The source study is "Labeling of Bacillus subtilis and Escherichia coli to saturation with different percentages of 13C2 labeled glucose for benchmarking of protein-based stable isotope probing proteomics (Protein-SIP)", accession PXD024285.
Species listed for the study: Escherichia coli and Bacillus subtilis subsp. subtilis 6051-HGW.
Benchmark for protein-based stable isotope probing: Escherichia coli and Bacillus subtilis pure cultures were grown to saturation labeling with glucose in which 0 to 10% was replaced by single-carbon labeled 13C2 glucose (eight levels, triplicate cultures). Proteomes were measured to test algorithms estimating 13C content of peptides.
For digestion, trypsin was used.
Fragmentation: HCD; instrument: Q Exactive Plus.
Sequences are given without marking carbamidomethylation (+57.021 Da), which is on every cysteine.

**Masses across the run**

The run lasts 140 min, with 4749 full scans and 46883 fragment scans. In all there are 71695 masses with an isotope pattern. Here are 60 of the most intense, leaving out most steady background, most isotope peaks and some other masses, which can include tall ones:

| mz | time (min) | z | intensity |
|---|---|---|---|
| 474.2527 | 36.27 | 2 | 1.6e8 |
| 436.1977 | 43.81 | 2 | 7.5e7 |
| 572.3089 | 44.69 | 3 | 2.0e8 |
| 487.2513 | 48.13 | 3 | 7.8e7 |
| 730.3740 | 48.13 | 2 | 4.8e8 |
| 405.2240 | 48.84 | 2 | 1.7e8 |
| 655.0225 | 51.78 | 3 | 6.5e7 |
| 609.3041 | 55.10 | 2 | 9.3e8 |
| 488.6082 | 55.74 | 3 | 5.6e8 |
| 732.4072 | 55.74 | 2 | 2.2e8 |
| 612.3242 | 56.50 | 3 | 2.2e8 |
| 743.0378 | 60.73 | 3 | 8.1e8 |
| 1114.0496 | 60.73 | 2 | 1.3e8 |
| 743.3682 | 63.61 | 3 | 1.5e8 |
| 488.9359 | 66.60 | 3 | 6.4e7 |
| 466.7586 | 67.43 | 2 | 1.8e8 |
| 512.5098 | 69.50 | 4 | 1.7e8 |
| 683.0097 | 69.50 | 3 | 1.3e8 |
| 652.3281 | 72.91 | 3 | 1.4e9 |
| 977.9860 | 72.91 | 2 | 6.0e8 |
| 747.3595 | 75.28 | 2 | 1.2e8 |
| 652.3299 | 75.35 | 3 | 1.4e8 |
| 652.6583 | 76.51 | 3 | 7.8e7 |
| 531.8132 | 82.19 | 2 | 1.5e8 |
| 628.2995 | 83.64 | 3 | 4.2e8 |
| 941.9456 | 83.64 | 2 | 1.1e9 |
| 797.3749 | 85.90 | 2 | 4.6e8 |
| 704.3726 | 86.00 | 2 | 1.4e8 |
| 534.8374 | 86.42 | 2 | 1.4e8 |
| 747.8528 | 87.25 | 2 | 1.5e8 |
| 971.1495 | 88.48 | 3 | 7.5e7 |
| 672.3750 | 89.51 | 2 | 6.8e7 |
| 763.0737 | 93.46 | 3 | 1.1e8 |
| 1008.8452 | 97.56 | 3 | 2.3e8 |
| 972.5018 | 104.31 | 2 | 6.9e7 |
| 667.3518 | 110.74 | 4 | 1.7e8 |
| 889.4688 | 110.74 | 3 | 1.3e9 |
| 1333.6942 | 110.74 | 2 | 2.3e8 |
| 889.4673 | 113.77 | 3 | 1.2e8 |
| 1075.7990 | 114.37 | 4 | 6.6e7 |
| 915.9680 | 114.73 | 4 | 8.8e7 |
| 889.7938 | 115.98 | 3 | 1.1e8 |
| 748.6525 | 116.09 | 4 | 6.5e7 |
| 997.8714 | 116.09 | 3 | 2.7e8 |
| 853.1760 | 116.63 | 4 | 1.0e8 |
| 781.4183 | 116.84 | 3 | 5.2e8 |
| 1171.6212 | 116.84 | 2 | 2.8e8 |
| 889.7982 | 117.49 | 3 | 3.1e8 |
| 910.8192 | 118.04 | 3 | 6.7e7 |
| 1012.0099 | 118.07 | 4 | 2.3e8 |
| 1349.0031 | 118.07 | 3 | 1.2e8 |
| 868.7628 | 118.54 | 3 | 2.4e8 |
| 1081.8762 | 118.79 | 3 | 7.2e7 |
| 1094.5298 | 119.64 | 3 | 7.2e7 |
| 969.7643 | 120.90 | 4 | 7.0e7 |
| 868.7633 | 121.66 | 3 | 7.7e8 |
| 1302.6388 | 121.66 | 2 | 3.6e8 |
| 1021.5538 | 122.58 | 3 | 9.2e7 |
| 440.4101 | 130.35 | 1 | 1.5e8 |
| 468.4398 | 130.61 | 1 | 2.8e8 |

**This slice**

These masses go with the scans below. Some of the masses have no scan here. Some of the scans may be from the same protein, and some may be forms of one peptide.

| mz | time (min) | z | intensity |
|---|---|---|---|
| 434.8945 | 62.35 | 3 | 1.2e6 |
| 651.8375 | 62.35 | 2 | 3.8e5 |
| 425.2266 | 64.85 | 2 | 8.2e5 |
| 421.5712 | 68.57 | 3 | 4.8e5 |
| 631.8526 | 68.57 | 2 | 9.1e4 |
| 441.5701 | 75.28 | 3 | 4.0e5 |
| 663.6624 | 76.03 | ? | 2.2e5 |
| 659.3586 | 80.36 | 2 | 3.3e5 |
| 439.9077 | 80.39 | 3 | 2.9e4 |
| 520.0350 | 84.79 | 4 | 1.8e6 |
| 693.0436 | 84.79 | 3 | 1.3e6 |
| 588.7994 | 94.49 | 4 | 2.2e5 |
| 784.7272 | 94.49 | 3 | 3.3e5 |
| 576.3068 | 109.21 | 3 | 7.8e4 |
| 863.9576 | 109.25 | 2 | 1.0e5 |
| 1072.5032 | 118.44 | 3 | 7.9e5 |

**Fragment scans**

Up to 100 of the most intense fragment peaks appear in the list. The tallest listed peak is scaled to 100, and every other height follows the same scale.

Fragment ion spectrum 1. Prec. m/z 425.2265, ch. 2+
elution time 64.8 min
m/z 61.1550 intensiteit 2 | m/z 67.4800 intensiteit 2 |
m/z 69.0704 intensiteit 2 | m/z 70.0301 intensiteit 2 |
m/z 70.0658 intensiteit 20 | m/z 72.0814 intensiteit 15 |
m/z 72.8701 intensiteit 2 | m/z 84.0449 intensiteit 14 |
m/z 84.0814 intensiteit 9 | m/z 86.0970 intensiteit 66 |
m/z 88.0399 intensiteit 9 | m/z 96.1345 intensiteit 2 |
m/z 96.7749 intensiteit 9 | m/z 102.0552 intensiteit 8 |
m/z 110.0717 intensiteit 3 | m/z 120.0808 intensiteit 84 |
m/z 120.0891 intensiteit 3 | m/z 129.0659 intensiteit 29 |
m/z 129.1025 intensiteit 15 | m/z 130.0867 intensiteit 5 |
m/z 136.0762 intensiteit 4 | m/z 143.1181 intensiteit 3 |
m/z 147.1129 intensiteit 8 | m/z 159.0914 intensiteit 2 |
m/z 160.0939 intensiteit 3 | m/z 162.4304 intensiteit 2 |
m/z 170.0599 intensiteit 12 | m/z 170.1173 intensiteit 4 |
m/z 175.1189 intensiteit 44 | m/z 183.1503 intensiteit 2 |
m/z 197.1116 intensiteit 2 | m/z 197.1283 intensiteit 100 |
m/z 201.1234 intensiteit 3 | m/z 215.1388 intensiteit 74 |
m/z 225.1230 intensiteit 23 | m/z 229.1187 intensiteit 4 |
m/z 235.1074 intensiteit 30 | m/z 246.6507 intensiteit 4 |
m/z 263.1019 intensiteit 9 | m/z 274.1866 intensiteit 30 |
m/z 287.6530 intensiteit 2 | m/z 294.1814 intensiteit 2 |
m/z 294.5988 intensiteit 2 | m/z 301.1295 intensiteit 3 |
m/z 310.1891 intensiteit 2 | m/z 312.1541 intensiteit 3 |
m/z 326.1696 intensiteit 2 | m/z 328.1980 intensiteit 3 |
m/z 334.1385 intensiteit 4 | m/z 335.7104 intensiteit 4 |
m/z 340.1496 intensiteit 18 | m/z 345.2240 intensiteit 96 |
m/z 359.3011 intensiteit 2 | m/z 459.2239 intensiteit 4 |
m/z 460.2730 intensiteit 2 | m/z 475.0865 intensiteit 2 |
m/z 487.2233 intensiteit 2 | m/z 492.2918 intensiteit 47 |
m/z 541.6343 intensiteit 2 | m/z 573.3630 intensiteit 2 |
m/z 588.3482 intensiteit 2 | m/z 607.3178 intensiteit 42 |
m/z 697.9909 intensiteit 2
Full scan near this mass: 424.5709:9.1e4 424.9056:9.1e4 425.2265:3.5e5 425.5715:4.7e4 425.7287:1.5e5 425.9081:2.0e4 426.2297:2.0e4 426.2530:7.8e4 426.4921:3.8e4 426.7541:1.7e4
Proposed peptide: EIDFAVR - 0.98
Protein: UPF0358 protein YlaN (ylaN, O07638)
Peak labels:
ion	m/z
imm. V	72.0814
imm. E-H2O	84.0449
imm. L/I	86.0970
imm. D	88.0399
a1+	102.0552
imm. F	120.0808
y1+	175.1189
internal ID-CO	201.1234
a2+	215.1388
b2-H2O+	225.1230
internal ID	229.1187
internal DF-CO	235.1074
y4++	246.6507
internal DF	263.1019
y2+	274.1866
y3-NH3+	328.1980
internal DFA	334.1385
b3-H2O+	340.1496
y3+	345.2240
b4-H2O+	487.2233
y4+	492.2918
y5+	607.3178

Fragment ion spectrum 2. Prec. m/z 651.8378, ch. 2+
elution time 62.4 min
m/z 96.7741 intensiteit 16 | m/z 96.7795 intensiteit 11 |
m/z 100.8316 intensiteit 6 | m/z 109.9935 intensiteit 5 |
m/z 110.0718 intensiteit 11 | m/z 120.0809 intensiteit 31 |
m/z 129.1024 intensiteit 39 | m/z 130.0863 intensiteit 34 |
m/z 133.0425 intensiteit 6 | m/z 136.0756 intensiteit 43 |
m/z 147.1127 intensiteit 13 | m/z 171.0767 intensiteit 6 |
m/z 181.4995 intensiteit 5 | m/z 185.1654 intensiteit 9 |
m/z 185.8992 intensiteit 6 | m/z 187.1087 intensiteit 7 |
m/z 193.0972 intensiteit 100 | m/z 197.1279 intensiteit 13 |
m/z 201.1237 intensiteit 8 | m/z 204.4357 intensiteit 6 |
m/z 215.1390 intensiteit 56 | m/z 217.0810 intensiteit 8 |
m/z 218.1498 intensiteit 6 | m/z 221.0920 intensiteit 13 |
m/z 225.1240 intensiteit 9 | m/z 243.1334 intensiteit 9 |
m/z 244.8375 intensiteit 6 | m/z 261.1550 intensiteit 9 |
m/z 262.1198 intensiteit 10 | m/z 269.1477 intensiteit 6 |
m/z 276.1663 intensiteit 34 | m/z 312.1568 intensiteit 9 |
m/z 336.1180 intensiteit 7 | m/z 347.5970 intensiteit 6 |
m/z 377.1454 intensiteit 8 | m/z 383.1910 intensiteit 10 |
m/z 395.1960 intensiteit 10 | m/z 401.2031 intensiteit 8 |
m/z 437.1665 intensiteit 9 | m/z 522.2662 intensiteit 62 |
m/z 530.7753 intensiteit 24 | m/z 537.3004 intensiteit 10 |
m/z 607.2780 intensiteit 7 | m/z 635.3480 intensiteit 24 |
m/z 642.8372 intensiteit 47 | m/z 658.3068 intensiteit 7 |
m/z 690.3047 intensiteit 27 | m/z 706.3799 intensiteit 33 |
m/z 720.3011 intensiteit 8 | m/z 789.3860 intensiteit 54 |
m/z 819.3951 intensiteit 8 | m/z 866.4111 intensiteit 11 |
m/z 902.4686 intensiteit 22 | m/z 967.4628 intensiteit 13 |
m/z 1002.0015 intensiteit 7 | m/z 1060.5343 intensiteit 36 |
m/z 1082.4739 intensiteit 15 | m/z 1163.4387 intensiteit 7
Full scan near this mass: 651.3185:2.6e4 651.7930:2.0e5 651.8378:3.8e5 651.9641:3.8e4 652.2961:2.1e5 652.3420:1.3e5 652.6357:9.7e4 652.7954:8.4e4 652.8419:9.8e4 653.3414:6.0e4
Proposed peptide: ELSALHDAFTAK - 0.99
Protein: UPF0358 protein YlaN (ylaN, O07638)
Peak labels:
ion	m/z
imm. H	110.0718
imm. F	120.0809
y1-H2O+	129.1024
y1-NH3+	130.0863
y1+	147.1127
y2-NH3+	201.1237
a2+	215.1390
y2+	218.1498
b2-H2O+	225.1240
b2+	243.1334
b3-H2O+	312.1568
b4-H2O+	383.1910
y7++	395.1960
b4+	401.2031
y10-NH3++	522.2662
y10++	530.7753
y5+	537.3004
precursor-H2O++	642.8372
y7+	789.3860
b8-H2O+	819.3951
y8+	902.4686
y10+	1060.5343
Probable co-eluting peptide: GYDTCAIGGFNK/2 at m/z 651.79, with b2+ 221.0920, y2+ 261.1550, b3+ 336.1180, b4+ 437.1665, y6+ 635.3480, y8+ 866.4111, y9+ 967.4628

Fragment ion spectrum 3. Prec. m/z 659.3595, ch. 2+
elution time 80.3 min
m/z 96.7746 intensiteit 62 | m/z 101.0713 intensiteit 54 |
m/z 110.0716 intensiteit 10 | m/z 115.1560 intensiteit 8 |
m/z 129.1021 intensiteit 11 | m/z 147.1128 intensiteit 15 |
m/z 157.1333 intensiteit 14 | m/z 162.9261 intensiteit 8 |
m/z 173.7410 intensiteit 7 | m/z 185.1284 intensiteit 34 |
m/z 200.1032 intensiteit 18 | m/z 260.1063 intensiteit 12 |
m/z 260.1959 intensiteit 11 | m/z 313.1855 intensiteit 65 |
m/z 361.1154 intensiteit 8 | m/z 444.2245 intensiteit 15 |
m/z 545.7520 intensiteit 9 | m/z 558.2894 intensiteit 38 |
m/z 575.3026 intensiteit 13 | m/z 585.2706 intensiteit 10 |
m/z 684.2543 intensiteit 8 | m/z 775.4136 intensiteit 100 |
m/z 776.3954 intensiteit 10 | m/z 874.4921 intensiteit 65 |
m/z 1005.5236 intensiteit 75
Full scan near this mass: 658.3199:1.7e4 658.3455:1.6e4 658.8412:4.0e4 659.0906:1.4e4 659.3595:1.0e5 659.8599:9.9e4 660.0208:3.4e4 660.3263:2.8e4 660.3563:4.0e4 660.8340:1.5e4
Proposed peptide: LAQMVSLADEIK - 0.99
Protein: Glycine--tRNA ligase beta subunit (glyS, P54381)
Peak labels:
ion	m/z
imm. Q	101.0713
y1-H2O+	129.1021
y1+	147.1128
a2+	157.1333
b2+	185.1284
internal AQ	200.1032
internal QM	260.1063
y2+	260.1959
b3+	313.1855
b4+	444.2245
y10-H2O++	558.2894
y5+	575.3026
y7+	775.4136
y8+	874.4921
y9+	1005.5236

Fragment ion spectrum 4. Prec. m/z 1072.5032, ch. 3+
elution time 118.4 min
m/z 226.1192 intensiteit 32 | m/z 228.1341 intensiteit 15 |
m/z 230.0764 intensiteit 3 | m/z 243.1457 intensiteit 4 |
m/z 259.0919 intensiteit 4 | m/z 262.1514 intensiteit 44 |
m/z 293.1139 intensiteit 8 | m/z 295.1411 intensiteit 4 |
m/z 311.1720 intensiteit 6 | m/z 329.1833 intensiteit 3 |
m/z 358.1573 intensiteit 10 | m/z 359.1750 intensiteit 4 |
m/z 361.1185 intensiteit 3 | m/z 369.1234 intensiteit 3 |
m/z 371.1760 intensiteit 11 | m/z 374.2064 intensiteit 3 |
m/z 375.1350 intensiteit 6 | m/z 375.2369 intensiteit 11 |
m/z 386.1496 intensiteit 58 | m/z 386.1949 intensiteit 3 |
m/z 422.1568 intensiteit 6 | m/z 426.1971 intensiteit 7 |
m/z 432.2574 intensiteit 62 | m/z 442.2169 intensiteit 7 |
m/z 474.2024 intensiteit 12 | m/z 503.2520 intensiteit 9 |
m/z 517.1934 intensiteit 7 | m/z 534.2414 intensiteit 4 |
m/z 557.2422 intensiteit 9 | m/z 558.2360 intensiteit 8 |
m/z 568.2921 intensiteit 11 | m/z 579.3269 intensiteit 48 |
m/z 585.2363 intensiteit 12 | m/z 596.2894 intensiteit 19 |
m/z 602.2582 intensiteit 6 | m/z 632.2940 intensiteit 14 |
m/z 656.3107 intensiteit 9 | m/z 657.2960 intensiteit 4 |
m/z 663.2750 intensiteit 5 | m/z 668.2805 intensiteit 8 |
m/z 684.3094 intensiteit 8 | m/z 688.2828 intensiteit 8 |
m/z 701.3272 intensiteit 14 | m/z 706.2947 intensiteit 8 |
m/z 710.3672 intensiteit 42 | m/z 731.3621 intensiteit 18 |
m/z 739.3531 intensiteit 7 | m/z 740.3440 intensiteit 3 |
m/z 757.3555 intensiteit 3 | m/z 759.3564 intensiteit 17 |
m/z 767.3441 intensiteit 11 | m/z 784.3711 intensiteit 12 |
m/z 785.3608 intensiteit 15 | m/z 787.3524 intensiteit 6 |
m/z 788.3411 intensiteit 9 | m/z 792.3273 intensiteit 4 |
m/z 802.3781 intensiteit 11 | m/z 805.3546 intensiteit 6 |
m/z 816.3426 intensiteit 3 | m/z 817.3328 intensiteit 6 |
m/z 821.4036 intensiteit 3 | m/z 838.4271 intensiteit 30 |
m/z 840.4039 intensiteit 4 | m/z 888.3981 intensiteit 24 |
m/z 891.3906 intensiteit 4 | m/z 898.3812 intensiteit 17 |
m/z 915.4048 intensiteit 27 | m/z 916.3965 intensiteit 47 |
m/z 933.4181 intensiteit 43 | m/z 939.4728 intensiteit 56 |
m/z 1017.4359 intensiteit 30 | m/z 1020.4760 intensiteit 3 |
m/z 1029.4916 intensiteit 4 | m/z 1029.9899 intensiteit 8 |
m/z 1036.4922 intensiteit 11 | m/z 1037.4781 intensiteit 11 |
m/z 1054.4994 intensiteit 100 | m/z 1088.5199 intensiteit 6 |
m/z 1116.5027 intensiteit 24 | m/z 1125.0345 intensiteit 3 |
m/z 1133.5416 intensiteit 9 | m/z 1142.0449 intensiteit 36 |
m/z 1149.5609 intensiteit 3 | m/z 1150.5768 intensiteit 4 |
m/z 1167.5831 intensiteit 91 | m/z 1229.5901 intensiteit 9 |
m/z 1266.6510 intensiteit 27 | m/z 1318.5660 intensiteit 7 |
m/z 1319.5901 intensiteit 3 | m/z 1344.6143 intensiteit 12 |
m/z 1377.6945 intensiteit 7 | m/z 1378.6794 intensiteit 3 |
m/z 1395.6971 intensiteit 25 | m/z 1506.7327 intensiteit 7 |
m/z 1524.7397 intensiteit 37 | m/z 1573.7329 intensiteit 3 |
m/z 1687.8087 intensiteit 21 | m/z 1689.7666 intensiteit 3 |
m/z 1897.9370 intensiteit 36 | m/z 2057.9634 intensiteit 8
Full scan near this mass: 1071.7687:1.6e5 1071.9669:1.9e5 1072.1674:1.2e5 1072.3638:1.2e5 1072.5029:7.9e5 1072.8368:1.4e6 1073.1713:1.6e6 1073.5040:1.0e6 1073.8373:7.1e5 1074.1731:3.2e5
Proposed peptide: VQMDNLTMPQCPLYEEVLDTQMFGLSR - 0.99
Protein: UPF0358 protein YlaN (ylaN, O07638)
Peak labels:
ion	m/z
internal PQ	226.1192
b2+	228.1341
internal DN	230.0764
internal EE	259.0919
y2+	262.1514
internal YE	293.1139
internal NLT-H2O	311.1720
internal NLT	329.1833
b3+	359.1750
internal MDN	361.1185
internal CPL	371.1760
internal PLY	374.2064
internal QMD	375.1350
y3+	375.2369
internal PQC	386.1496
internal YEE	422.1568
y4+	432.2574
b4+	474.2024
internal PLYE	503.2520
internal MPQC	517.1934
internal CPLY	534.2414
y5+	579.3269
internal PQCPL	596.2894
internal PLYEE	632.2940
b6-NH3+	684.3094
b6+	701.3272
y6+	710.3672
internal PLYEEV	731.3621
b7-H2O+	784.3711
b7+	802.3781
y7-NH3+	821.4036
y7+	838.4271
b8-H2O+	915.4048
b8-NH3+	916.3965
b8+	933.4181
y8+	939.4728
y17-H2O++	1020.4760
y17++	1029.4916
y17++ 13C	1029.9899
y9-H2O+	1036.4922
y9-NH3+	1037.4781
y9+	1054.4994
y19-NH3++	1133.5416
y19++	1142.0449
y10+	1167.5831
y11+	1266.6510
b11+	1318.5660
y12-H2O+	1377.6945
y12-NH3+	1378.6794
y12+	1395.6971
y13-H2O+	1506.7327
y13+	1524.7397
y14+	1687.8087
y16+	1897.9370
y17+	2057.9634

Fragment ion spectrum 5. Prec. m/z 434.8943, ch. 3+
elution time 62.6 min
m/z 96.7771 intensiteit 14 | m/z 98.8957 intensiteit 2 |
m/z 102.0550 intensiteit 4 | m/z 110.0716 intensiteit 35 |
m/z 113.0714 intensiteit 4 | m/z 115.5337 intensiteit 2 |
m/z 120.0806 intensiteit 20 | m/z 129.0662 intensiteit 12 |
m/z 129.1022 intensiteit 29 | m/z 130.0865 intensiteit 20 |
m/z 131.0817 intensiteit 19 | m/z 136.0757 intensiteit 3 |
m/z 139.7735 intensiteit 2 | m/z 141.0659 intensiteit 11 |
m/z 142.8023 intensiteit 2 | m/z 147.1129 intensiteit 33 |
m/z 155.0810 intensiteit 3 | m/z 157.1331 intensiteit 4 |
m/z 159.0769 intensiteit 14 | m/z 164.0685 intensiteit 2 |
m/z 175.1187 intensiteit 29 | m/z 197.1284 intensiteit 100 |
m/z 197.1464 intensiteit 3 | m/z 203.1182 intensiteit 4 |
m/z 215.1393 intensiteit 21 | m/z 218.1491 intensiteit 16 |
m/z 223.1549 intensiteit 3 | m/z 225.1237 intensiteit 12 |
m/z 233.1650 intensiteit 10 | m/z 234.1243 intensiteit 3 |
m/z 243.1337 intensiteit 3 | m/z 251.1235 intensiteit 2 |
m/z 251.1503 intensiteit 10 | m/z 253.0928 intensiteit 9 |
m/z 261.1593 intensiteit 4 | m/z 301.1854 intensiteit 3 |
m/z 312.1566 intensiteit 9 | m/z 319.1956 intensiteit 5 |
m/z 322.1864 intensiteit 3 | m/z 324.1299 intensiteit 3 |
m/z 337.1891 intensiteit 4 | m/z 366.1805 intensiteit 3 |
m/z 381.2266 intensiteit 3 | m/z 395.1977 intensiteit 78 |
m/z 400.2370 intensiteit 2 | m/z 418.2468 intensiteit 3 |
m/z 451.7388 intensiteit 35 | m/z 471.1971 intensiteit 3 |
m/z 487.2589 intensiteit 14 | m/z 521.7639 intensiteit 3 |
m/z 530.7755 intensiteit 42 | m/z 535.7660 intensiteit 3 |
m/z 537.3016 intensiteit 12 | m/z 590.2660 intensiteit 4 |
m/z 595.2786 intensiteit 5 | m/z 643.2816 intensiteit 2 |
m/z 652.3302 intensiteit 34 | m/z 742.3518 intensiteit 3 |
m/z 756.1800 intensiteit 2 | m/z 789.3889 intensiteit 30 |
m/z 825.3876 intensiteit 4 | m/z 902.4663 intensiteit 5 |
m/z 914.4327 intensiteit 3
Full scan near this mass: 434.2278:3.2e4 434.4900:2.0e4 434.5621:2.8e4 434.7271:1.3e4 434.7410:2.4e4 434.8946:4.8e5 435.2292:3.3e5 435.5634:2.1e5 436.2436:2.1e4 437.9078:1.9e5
The same neutral mass as scan 2, in a different charge state and at about the same time. The peaks in common include that scan's b2+, y1+, y2+, y5+, y7+, y7++, y8+ and y10++.
Proposed peptide: ELSALHDAFTAK - 0.99
Protein: UPF0358 protein YlaN (ylaN, O07638)
Peak labels:
ion	m/z
a1+	102.0550
imm. H	110.0716
imm. F	120.0806
y1-H2O+	129.1022
y1-NH3+	130.0865
internal SA-CO	131.0817
internal SA-H2O	141.0659
y1+	147.1129
internal SA	159.0769
a2+	215.1393
y2+	218.1491
internal LH-CO	223.1549
b2-H2O+	225.1237
b2+	243.1337
internal LH	251.1503
internal HD	253.0928
y3-H2O+	301.1854
b3-H2O+	312.1566
y3+	319.1956
internal ALH	322.1864
internal HDA	324.1299
y7++	395.1977
y8++	451.7388
internal HDAF	471.1971
y9++	487.2589
y10-H2O++	521.7639
y10++	530.7755
y5+	537.3016
y6+	652.3302
y7+	789.3889
y8+	902.4663

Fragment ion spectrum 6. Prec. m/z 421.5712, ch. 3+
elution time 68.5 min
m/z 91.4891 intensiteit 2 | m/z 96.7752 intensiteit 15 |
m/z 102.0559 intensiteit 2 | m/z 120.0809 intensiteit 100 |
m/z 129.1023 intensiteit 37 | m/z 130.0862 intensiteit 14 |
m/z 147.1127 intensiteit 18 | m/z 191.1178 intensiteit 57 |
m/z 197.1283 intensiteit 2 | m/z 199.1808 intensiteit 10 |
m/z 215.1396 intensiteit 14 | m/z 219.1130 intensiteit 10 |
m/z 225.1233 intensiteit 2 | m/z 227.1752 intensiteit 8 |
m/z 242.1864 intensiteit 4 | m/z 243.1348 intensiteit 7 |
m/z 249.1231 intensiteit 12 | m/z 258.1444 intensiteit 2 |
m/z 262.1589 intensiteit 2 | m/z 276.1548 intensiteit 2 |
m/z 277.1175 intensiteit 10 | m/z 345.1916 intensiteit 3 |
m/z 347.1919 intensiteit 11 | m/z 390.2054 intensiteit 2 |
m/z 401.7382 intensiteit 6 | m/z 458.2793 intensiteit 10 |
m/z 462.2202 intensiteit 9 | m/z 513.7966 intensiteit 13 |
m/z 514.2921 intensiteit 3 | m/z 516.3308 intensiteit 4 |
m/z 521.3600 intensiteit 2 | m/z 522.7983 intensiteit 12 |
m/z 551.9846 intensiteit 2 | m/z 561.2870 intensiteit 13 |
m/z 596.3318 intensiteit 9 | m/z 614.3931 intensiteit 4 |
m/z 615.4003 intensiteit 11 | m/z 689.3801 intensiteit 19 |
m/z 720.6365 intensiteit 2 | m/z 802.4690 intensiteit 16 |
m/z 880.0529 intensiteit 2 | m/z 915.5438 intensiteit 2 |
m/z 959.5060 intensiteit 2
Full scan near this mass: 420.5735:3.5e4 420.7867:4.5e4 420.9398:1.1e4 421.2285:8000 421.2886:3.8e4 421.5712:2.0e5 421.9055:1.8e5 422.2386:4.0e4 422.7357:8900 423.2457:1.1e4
Proposed peptide: AFELLKVDAEK - 0.99
Protein: UPF0358 protein YlaN (ylaN, O07638)
Peak labels:
ion	m/z
imm. E	102.0559
imm. F	120.0809
y1-H2O+	129.1023
y1-NH3+	130.0862
y1+	147.1127
a2+	191.1178
internal LL-CO	199.1808
internal EL-CO	215.1396
b2+	219.1130
internal EL-H2O	225.1233
internal LL	227.1752
internal LK	242.1864
internal EL	243.1348
internal FE-CO	249.1231
y2-H2O+	258.1444
y2+	276.1548
internal FE	277.1175
y6++	345.1916
y3+	347.1919
y7++	401.7382
y8++	458.2793
y4+	462.2202
y9-H2O++	513.7966
y9-NH3++	514.2921
y9++	522.7983
y5+	561.2870
y10++	596.3318
y6+	689.3801
y7+	802.4690
y8+	915.5438

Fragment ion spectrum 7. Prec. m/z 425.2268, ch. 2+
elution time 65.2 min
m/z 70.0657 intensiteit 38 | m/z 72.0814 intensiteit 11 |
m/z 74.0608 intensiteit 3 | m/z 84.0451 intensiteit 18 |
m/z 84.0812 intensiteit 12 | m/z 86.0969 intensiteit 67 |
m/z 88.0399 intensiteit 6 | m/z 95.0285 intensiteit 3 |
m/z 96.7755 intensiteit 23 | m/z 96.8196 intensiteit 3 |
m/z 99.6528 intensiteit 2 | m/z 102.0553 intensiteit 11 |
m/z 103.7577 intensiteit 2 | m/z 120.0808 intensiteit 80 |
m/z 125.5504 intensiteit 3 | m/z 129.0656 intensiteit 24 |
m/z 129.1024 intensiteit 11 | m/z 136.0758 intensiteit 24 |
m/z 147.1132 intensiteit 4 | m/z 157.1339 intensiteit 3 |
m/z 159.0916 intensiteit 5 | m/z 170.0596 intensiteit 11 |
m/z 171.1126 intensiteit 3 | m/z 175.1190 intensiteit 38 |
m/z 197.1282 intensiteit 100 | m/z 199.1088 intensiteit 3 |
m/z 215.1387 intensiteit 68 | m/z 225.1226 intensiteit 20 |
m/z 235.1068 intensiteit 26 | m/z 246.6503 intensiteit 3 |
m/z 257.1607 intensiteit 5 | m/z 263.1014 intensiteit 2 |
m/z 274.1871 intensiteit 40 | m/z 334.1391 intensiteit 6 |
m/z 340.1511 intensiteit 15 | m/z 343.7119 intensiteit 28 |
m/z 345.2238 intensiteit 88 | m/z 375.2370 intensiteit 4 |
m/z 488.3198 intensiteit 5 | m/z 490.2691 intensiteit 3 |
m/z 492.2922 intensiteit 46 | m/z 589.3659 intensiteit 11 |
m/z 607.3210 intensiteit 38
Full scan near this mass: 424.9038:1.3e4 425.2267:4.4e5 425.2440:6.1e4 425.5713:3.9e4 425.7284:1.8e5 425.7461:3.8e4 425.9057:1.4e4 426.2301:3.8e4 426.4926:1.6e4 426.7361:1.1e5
The same precursor as scan 1 and at about the same time. Recurring here: scan 1's y1+, y2+, y3+, y4+, y4++ and y5+.
Proposed peptide: EIDFAVR - 0.98
Protein: UPF0358 protein YlaN (ylaN, O07638)
Peak labels:
ion	m/z
imm. V	72.0814
imm. E-H2O	84.0451
imm. L/I	86.0969
imm. D	88.0399
a1+	102.0553
imm. F	120.0808
internal AV	171.1126
y1+	175.1190
a2+	215.1387
b2-H2O+	225.1226
internal DF-CO	235.1068
y4++	246.6503
y2-NH3+	257.1607
internal DF	263.1014
y2+	274.1871
internal DFA	334.1391
b3-H2O+	340.1511
y3+	345.2238
y4+	492.2922
y5+	607.3210

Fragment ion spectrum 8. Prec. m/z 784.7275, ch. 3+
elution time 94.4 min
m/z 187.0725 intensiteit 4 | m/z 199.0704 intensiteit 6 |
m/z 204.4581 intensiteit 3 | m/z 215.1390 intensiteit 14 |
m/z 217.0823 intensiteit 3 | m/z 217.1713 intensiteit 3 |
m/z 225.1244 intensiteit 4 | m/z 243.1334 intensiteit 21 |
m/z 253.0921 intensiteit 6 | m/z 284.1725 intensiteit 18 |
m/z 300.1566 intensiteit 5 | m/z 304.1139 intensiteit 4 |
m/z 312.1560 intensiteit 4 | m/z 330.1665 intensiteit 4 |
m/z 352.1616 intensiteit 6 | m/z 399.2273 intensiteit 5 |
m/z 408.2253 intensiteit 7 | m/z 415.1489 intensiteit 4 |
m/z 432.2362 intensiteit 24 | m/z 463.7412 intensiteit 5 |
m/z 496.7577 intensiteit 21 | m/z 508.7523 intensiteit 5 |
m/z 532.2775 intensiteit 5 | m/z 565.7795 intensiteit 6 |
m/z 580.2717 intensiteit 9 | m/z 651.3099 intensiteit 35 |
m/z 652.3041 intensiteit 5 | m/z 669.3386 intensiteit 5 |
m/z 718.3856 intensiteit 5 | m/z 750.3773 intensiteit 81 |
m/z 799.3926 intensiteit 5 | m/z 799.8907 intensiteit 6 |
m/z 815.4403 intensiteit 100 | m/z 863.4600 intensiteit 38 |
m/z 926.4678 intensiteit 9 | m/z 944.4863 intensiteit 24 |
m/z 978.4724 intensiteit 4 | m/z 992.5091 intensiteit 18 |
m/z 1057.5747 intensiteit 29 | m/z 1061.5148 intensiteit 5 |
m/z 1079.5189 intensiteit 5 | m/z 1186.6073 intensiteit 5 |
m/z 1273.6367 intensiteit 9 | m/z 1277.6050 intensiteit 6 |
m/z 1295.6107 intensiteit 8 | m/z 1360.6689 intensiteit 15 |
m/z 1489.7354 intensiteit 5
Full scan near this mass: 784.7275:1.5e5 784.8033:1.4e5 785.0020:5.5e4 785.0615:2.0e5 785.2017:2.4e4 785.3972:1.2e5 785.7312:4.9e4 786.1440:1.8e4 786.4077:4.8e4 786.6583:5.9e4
Proposed peptide: HDVIDAVLESSELEPYSALHK - 0.99
Protein: Glycine--tRNA ligase beta subunit (glyS, P54381)
Peak labels:
ion	m/z
internal DA	187.0725
internal ES-H2O	199.0704
internal LE-CO	215.1390
internal ES	217.0823
internal LE-H2O	225.1244
internal LE	243.1334
b2+	253.0921
y2+	284.1725
internal IDA	300.1566
internal ESS	304.1139
internal LES-H2O	312.1560
internal LES	330.1665
b3+	352.1616
y7++	408.2253
b8++	432.2362
y8-H2O++	463.7412
b9++	496.7577
internal PYSAL	532.2775
b5+	580.2717
b6+	651.3099
internal PYSALH	669.3386
y6+	718.3856
b7+	750.3773
y7+	815.4403
b8+	863.4600
y8-H2O+	926.4678
y8+	944.4863
b18++	978.4724
b9+	992.5091
y9+	1057.5747
b10-H2O+	1061.5148
b10+	1079.5189
y10+	1186.6073
y11+	1273.6367
b12-H2O+	1277.6050
b12+	1295.6107
y12+	1360.6689
y13+	1489.7354

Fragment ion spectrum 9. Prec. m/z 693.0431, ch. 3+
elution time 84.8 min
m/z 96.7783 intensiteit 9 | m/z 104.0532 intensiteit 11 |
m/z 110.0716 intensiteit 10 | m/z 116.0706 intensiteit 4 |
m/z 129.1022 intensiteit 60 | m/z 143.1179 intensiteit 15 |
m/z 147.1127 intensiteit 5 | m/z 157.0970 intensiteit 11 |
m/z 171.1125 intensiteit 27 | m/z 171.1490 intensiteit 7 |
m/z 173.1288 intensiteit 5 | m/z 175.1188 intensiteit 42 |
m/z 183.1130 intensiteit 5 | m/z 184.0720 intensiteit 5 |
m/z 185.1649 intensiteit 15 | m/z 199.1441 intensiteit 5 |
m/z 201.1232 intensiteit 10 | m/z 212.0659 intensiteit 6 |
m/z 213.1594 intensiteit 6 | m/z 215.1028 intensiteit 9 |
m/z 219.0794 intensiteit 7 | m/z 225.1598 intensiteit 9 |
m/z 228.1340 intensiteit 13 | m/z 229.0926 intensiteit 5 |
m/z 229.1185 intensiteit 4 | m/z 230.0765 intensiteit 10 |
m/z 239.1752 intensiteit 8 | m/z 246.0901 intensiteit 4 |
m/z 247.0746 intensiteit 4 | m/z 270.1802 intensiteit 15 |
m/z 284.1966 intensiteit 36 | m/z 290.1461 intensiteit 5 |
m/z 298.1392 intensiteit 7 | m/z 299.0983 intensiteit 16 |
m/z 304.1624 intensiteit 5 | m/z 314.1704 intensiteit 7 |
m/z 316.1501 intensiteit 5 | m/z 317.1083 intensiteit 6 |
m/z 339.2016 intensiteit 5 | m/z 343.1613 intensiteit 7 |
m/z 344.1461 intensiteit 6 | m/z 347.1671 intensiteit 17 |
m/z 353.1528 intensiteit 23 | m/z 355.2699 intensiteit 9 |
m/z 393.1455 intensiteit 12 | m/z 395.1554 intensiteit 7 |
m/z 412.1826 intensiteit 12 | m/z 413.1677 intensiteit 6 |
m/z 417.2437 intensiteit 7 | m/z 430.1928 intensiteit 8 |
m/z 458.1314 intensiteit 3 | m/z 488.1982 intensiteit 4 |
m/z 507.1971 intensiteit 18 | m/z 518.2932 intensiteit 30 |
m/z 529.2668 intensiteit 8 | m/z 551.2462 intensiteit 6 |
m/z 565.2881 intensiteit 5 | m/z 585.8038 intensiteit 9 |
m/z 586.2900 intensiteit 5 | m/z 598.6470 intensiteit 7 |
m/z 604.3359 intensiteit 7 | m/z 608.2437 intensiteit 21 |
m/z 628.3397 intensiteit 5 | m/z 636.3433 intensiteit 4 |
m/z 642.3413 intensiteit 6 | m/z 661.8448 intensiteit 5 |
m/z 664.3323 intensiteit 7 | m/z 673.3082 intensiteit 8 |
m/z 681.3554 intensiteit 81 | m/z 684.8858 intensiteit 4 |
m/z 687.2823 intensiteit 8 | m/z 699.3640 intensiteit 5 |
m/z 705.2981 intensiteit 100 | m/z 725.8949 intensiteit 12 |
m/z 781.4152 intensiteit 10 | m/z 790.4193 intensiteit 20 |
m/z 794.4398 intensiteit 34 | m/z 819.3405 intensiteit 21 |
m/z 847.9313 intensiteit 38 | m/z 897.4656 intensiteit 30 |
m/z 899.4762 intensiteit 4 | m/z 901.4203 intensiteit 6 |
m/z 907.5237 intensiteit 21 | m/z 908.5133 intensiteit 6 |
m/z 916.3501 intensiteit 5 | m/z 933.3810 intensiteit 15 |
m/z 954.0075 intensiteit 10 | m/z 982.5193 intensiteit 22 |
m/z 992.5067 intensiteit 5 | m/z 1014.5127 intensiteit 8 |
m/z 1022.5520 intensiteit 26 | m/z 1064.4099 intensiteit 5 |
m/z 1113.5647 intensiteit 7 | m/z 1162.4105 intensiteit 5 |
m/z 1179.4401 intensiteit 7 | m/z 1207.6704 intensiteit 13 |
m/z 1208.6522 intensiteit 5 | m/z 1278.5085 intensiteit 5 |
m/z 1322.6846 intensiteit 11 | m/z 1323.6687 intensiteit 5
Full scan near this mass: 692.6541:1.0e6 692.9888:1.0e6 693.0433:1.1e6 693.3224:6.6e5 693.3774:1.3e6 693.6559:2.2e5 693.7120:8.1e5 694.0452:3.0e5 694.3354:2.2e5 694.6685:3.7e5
Proposed peptide: LGLVDEKDGKDLLYTLER - 0.99
Protein: UPF0358 protein YlaN (ylaN, O07638)
Peak labels:
ion	m/z
a2+	143.1179
b2+	171.1125
y1+	175.1188
internal LV-CO	185.1649
internal DL-CO	201.1232
internal LV	213.1594
internal VD	215.1028
internal DL	229.1185
b3+	284.1966
y2+	304.1624
internal VDE	344.1461
y3+	417.2437
internal EKDG	430.1928
internal DEKD	488.1982
y4+	518.2932
b11++	585.8038
y15+++	598.6470
y10++	604.3359
y16+++	636.3433
b12++	642.3413
y11++	661.8448
y5-NH3+	664.3323
y5+	681.3554
y12++	725.8949
y13-H2O++	781.4152
y13++	790.4193
y6+	794.4398
y14++	847.9313
y15++	897.4656
y7+	907.5237
y16++	954.0075
y17++	982.5193
y8+	1022.5520
y10+	1207.6704
y11+	1322.6846
Probable co-eluting peptide: GVLNDSIVVDMNNPTCGDR/3 at m/z 692.65, with b2+ 157.0970, b3+ 270.1802, y2+ 290.1461, y3+ 347.1671, y4+ 507.1971, y5+ 608.2437, b7+ 699.3640, y6+ 705.2981, y7+ 819.3405, y8+ 933.3810

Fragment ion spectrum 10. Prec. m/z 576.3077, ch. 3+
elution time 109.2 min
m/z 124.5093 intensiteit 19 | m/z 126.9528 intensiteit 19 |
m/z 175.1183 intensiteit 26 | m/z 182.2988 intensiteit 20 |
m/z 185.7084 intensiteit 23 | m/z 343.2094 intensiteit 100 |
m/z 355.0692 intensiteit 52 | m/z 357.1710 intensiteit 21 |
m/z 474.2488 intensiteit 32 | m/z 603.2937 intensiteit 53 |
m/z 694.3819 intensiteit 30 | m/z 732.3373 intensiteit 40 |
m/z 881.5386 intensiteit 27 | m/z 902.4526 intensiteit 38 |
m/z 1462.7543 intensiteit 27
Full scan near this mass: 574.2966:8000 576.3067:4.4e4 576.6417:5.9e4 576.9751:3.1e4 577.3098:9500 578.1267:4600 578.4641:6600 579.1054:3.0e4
Proposed peptide: QDLLLEIGLEEMPAR - 0.99
Protein: Glycine--tRNA ligase beta subunit (glyS, P54381)
Peak labels:
ion	m/z
y1+	175.1183
y3+	343.2094
b3+	357.1710
y4+	474.2488
y5+	603.2937
b6-H2O+	694.3819
y6+	732.3373
y8+	902.4526

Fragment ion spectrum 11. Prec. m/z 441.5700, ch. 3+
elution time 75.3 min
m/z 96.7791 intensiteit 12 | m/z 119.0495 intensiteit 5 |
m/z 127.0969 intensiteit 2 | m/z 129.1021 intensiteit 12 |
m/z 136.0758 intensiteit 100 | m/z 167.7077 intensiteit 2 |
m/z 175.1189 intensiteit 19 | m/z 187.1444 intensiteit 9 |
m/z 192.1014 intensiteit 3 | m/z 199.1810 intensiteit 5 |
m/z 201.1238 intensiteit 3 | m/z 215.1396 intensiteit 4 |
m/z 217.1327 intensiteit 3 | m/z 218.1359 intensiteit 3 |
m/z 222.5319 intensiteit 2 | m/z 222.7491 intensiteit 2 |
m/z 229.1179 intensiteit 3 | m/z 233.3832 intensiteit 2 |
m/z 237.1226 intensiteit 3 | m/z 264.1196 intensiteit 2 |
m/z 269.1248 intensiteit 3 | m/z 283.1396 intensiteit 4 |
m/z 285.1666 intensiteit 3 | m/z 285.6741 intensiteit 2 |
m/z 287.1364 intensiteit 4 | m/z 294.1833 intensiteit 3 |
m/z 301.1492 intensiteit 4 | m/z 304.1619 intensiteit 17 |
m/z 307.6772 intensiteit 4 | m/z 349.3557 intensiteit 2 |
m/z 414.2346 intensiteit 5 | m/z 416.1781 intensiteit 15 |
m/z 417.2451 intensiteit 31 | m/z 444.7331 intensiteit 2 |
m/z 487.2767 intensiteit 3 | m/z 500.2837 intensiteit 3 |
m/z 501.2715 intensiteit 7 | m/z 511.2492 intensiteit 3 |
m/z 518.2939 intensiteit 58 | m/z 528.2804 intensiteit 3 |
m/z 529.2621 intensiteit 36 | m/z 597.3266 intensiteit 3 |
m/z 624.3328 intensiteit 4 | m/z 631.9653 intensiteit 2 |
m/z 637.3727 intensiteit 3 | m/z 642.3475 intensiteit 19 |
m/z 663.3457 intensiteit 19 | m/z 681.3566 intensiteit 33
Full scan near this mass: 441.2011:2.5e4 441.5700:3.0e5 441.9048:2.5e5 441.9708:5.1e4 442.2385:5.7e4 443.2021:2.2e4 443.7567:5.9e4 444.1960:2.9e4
Against scan 9, the neutral mass is about 754.42 Da lighter. Shared peaks include scan 9's y1+, y2+, y3+, y4+ and y5+.
Proposed peptide: DGKDLLYTLER - 0.99
Protein: UPF0358 protein YlaN (ylaN, O07638)
Peak labels:
ion	m/z
imm. Y	136.0758
y1+	175.1189
internal TL-CO	187.1444
internal DL-CO	201.1238
internal TL	215.1396
internal DL	229.1179
b3-H2O+	283.1396
y2-NH3+	287.1364
b3+	301.1492
y2+	304.1619
internal GKDL	414.2346
b4+	416.1781
y3+	417.2451
y4-H2O+	500.2837
y4-NH3+	501.2715
b5-H2O+	511.2492
y4+	518.2939
b5+	529.2621
b6-H2O+	624.3328
b6+	642.3475
y5-H2O+	663.3457
y5+	681.3566

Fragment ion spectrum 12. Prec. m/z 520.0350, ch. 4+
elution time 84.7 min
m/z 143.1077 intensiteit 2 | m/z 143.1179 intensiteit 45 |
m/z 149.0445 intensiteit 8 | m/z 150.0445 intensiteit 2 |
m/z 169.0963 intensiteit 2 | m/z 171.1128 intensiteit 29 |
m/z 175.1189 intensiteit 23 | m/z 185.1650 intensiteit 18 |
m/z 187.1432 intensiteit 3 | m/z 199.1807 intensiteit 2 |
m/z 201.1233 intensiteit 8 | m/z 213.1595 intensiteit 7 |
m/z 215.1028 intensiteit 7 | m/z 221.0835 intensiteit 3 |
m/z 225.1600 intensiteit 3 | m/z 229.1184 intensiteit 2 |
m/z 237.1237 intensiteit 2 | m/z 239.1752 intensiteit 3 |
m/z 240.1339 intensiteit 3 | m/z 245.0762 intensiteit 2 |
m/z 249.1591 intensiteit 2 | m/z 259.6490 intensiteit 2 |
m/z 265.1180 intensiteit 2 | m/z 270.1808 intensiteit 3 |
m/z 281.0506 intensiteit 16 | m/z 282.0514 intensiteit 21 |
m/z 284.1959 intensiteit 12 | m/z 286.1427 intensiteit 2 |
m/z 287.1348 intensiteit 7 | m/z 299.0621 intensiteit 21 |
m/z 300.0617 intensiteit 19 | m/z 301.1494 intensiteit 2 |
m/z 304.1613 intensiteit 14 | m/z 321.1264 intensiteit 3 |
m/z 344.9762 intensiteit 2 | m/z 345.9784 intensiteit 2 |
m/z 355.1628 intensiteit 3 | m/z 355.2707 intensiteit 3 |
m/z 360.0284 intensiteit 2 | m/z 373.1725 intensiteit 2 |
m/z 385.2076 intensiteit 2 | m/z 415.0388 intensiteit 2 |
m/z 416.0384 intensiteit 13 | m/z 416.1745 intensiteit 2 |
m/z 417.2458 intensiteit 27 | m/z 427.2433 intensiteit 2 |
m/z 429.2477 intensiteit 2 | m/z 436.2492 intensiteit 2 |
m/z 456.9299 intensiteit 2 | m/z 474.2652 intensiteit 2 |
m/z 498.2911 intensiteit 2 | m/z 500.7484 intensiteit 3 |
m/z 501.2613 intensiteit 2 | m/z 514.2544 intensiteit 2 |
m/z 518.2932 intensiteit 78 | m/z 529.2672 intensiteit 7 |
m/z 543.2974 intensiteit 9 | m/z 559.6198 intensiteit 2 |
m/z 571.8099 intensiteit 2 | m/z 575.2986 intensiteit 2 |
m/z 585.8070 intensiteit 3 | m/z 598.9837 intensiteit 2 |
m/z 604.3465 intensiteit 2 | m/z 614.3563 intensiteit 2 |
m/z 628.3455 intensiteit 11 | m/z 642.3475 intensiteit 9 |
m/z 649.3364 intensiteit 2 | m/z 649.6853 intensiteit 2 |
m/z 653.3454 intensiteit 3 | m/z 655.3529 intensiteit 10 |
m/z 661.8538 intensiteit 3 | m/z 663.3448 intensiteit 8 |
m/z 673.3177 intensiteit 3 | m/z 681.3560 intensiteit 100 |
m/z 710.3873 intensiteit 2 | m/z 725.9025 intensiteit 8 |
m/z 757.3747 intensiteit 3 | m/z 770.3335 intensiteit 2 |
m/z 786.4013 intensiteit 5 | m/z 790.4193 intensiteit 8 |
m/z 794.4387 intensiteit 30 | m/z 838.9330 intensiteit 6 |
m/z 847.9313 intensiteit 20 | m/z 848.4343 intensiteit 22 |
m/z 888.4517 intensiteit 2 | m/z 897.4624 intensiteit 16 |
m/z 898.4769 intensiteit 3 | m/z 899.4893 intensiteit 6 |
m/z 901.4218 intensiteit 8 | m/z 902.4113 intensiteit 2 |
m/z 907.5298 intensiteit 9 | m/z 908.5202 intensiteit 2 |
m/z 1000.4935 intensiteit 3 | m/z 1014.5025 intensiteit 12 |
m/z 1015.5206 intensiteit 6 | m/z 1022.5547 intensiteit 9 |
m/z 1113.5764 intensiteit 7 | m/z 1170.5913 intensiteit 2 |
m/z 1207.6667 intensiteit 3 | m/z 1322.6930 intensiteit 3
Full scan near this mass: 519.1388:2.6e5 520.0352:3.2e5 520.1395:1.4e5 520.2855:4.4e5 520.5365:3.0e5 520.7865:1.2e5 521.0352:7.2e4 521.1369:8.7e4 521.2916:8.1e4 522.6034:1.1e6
Same neutral mass as scan 9, in a different charge state and at about the same time. The peaks in common include scan 9's y10+, y10++, y11+, y11++, y12++, y13++, y14++ and y15++.
Proposed peptide: LGLVDEKDGKDLLYTLER - 0.99
Protein: UPF0358 protein YlaN (ylaN, O07638)
Peak labels:
ion	m/z
a2+	143.1179
b2+	171.1128
y1+	175.1189
internal LV-CO	185.1650
internal DL-CO	201.1233
internal LV	213.1595
internal VD	215.1028
internal DL	229.1184
internal YT-CO	237.1237
internal DE	245.0762
y4++	259.6490
internal YT	265.1180
internal GLV	270.1808
b3+	284.1959
y2-NH3+	287.1348
internal KDG	301.1494
y2+	304.1613
internal DEK-H2O	355.1628
internal DEK	373.1725
internal GLVD	385.2076
internal DGKD	416.1745
y3+	417.2458
internal KDGK	429.2477
b5+	498.2911
y4-NH3+	501.2613
y4+	518.2932
b11++	585.8070
y10++	604.3465
b12++	642.3475
y11-NH3++	653.3454
y17+++	655.3529
y11++	661.8538
y5-H2O+	663.3448
y5+	681.3560
y12++	725.9025
y13++	790.4193
y6+	794.4387
y14-H2O++	838.9330
y14++	847.9313
y14++ 13C	848.4343
y15-H2O++	888.4517
y15++	897.4624
y7+	907.5298
y8+	1022.5547
b11+	1170.5913
y10+	1207.6667
y11+	1322.6930

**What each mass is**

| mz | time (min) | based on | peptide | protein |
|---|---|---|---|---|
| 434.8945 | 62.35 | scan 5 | ELSALHDAFTAK | ylaN |
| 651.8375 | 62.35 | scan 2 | ELSALHDAFTAK | ylaN |
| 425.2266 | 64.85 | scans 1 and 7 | EIDFAVR | ylaN |
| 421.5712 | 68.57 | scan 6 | AFELLKVDAEK | ylaN |
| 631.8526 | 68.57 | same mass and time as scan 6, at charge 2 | AFELLKVDAEK | ylaN |
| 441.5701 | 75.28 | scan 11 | DGKDLLYTLER | ylaN |
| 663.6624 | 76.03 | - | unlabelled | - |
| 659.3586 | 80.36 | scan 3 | LAQMVSLADEIK | glyS |
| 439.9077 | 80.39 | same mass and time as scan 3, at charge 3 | LAQMVSLADEIK | glyS |
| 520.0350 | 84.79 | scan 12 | LGLVDEKDGKDLLYTLER | ylaN |
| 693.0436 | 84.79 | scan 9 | LGLVDEKDGKDLLYTLER | ylaN |
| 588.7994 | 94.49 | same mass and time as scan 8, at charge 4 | HDVIDAVLESSELEPYSALHK | glyS |
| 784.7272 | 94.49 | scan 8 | HDVIDAVLESSELEPYSALHK | glyS |
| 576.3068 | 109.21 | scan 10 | QDLLLEIGLEEMPAR | glyS |
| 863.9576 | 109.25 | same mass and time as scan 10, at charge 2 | QDLLLEIGLEEMPAR | glyS |
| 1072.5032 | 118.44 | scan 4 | VQMDNLTMPQCPLYEEVLDTQMFGLSR | ylaN |

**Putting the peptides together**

- Scans 1, 2, 4, 5, 6, 7, 9, 11 and 12: 6 peptides of UPF0358 protein YlaN (ylaN, O07638). These scans cover residues 13-23 and 30-93 of its 93 residues.
- Scans 3, 8 and 10: 3 peptides of Glycine--tRNA ligase beta subunit (glyS, P54381). These scans cover residues 4-18, 534-554 and 657-668 of its 679 residues.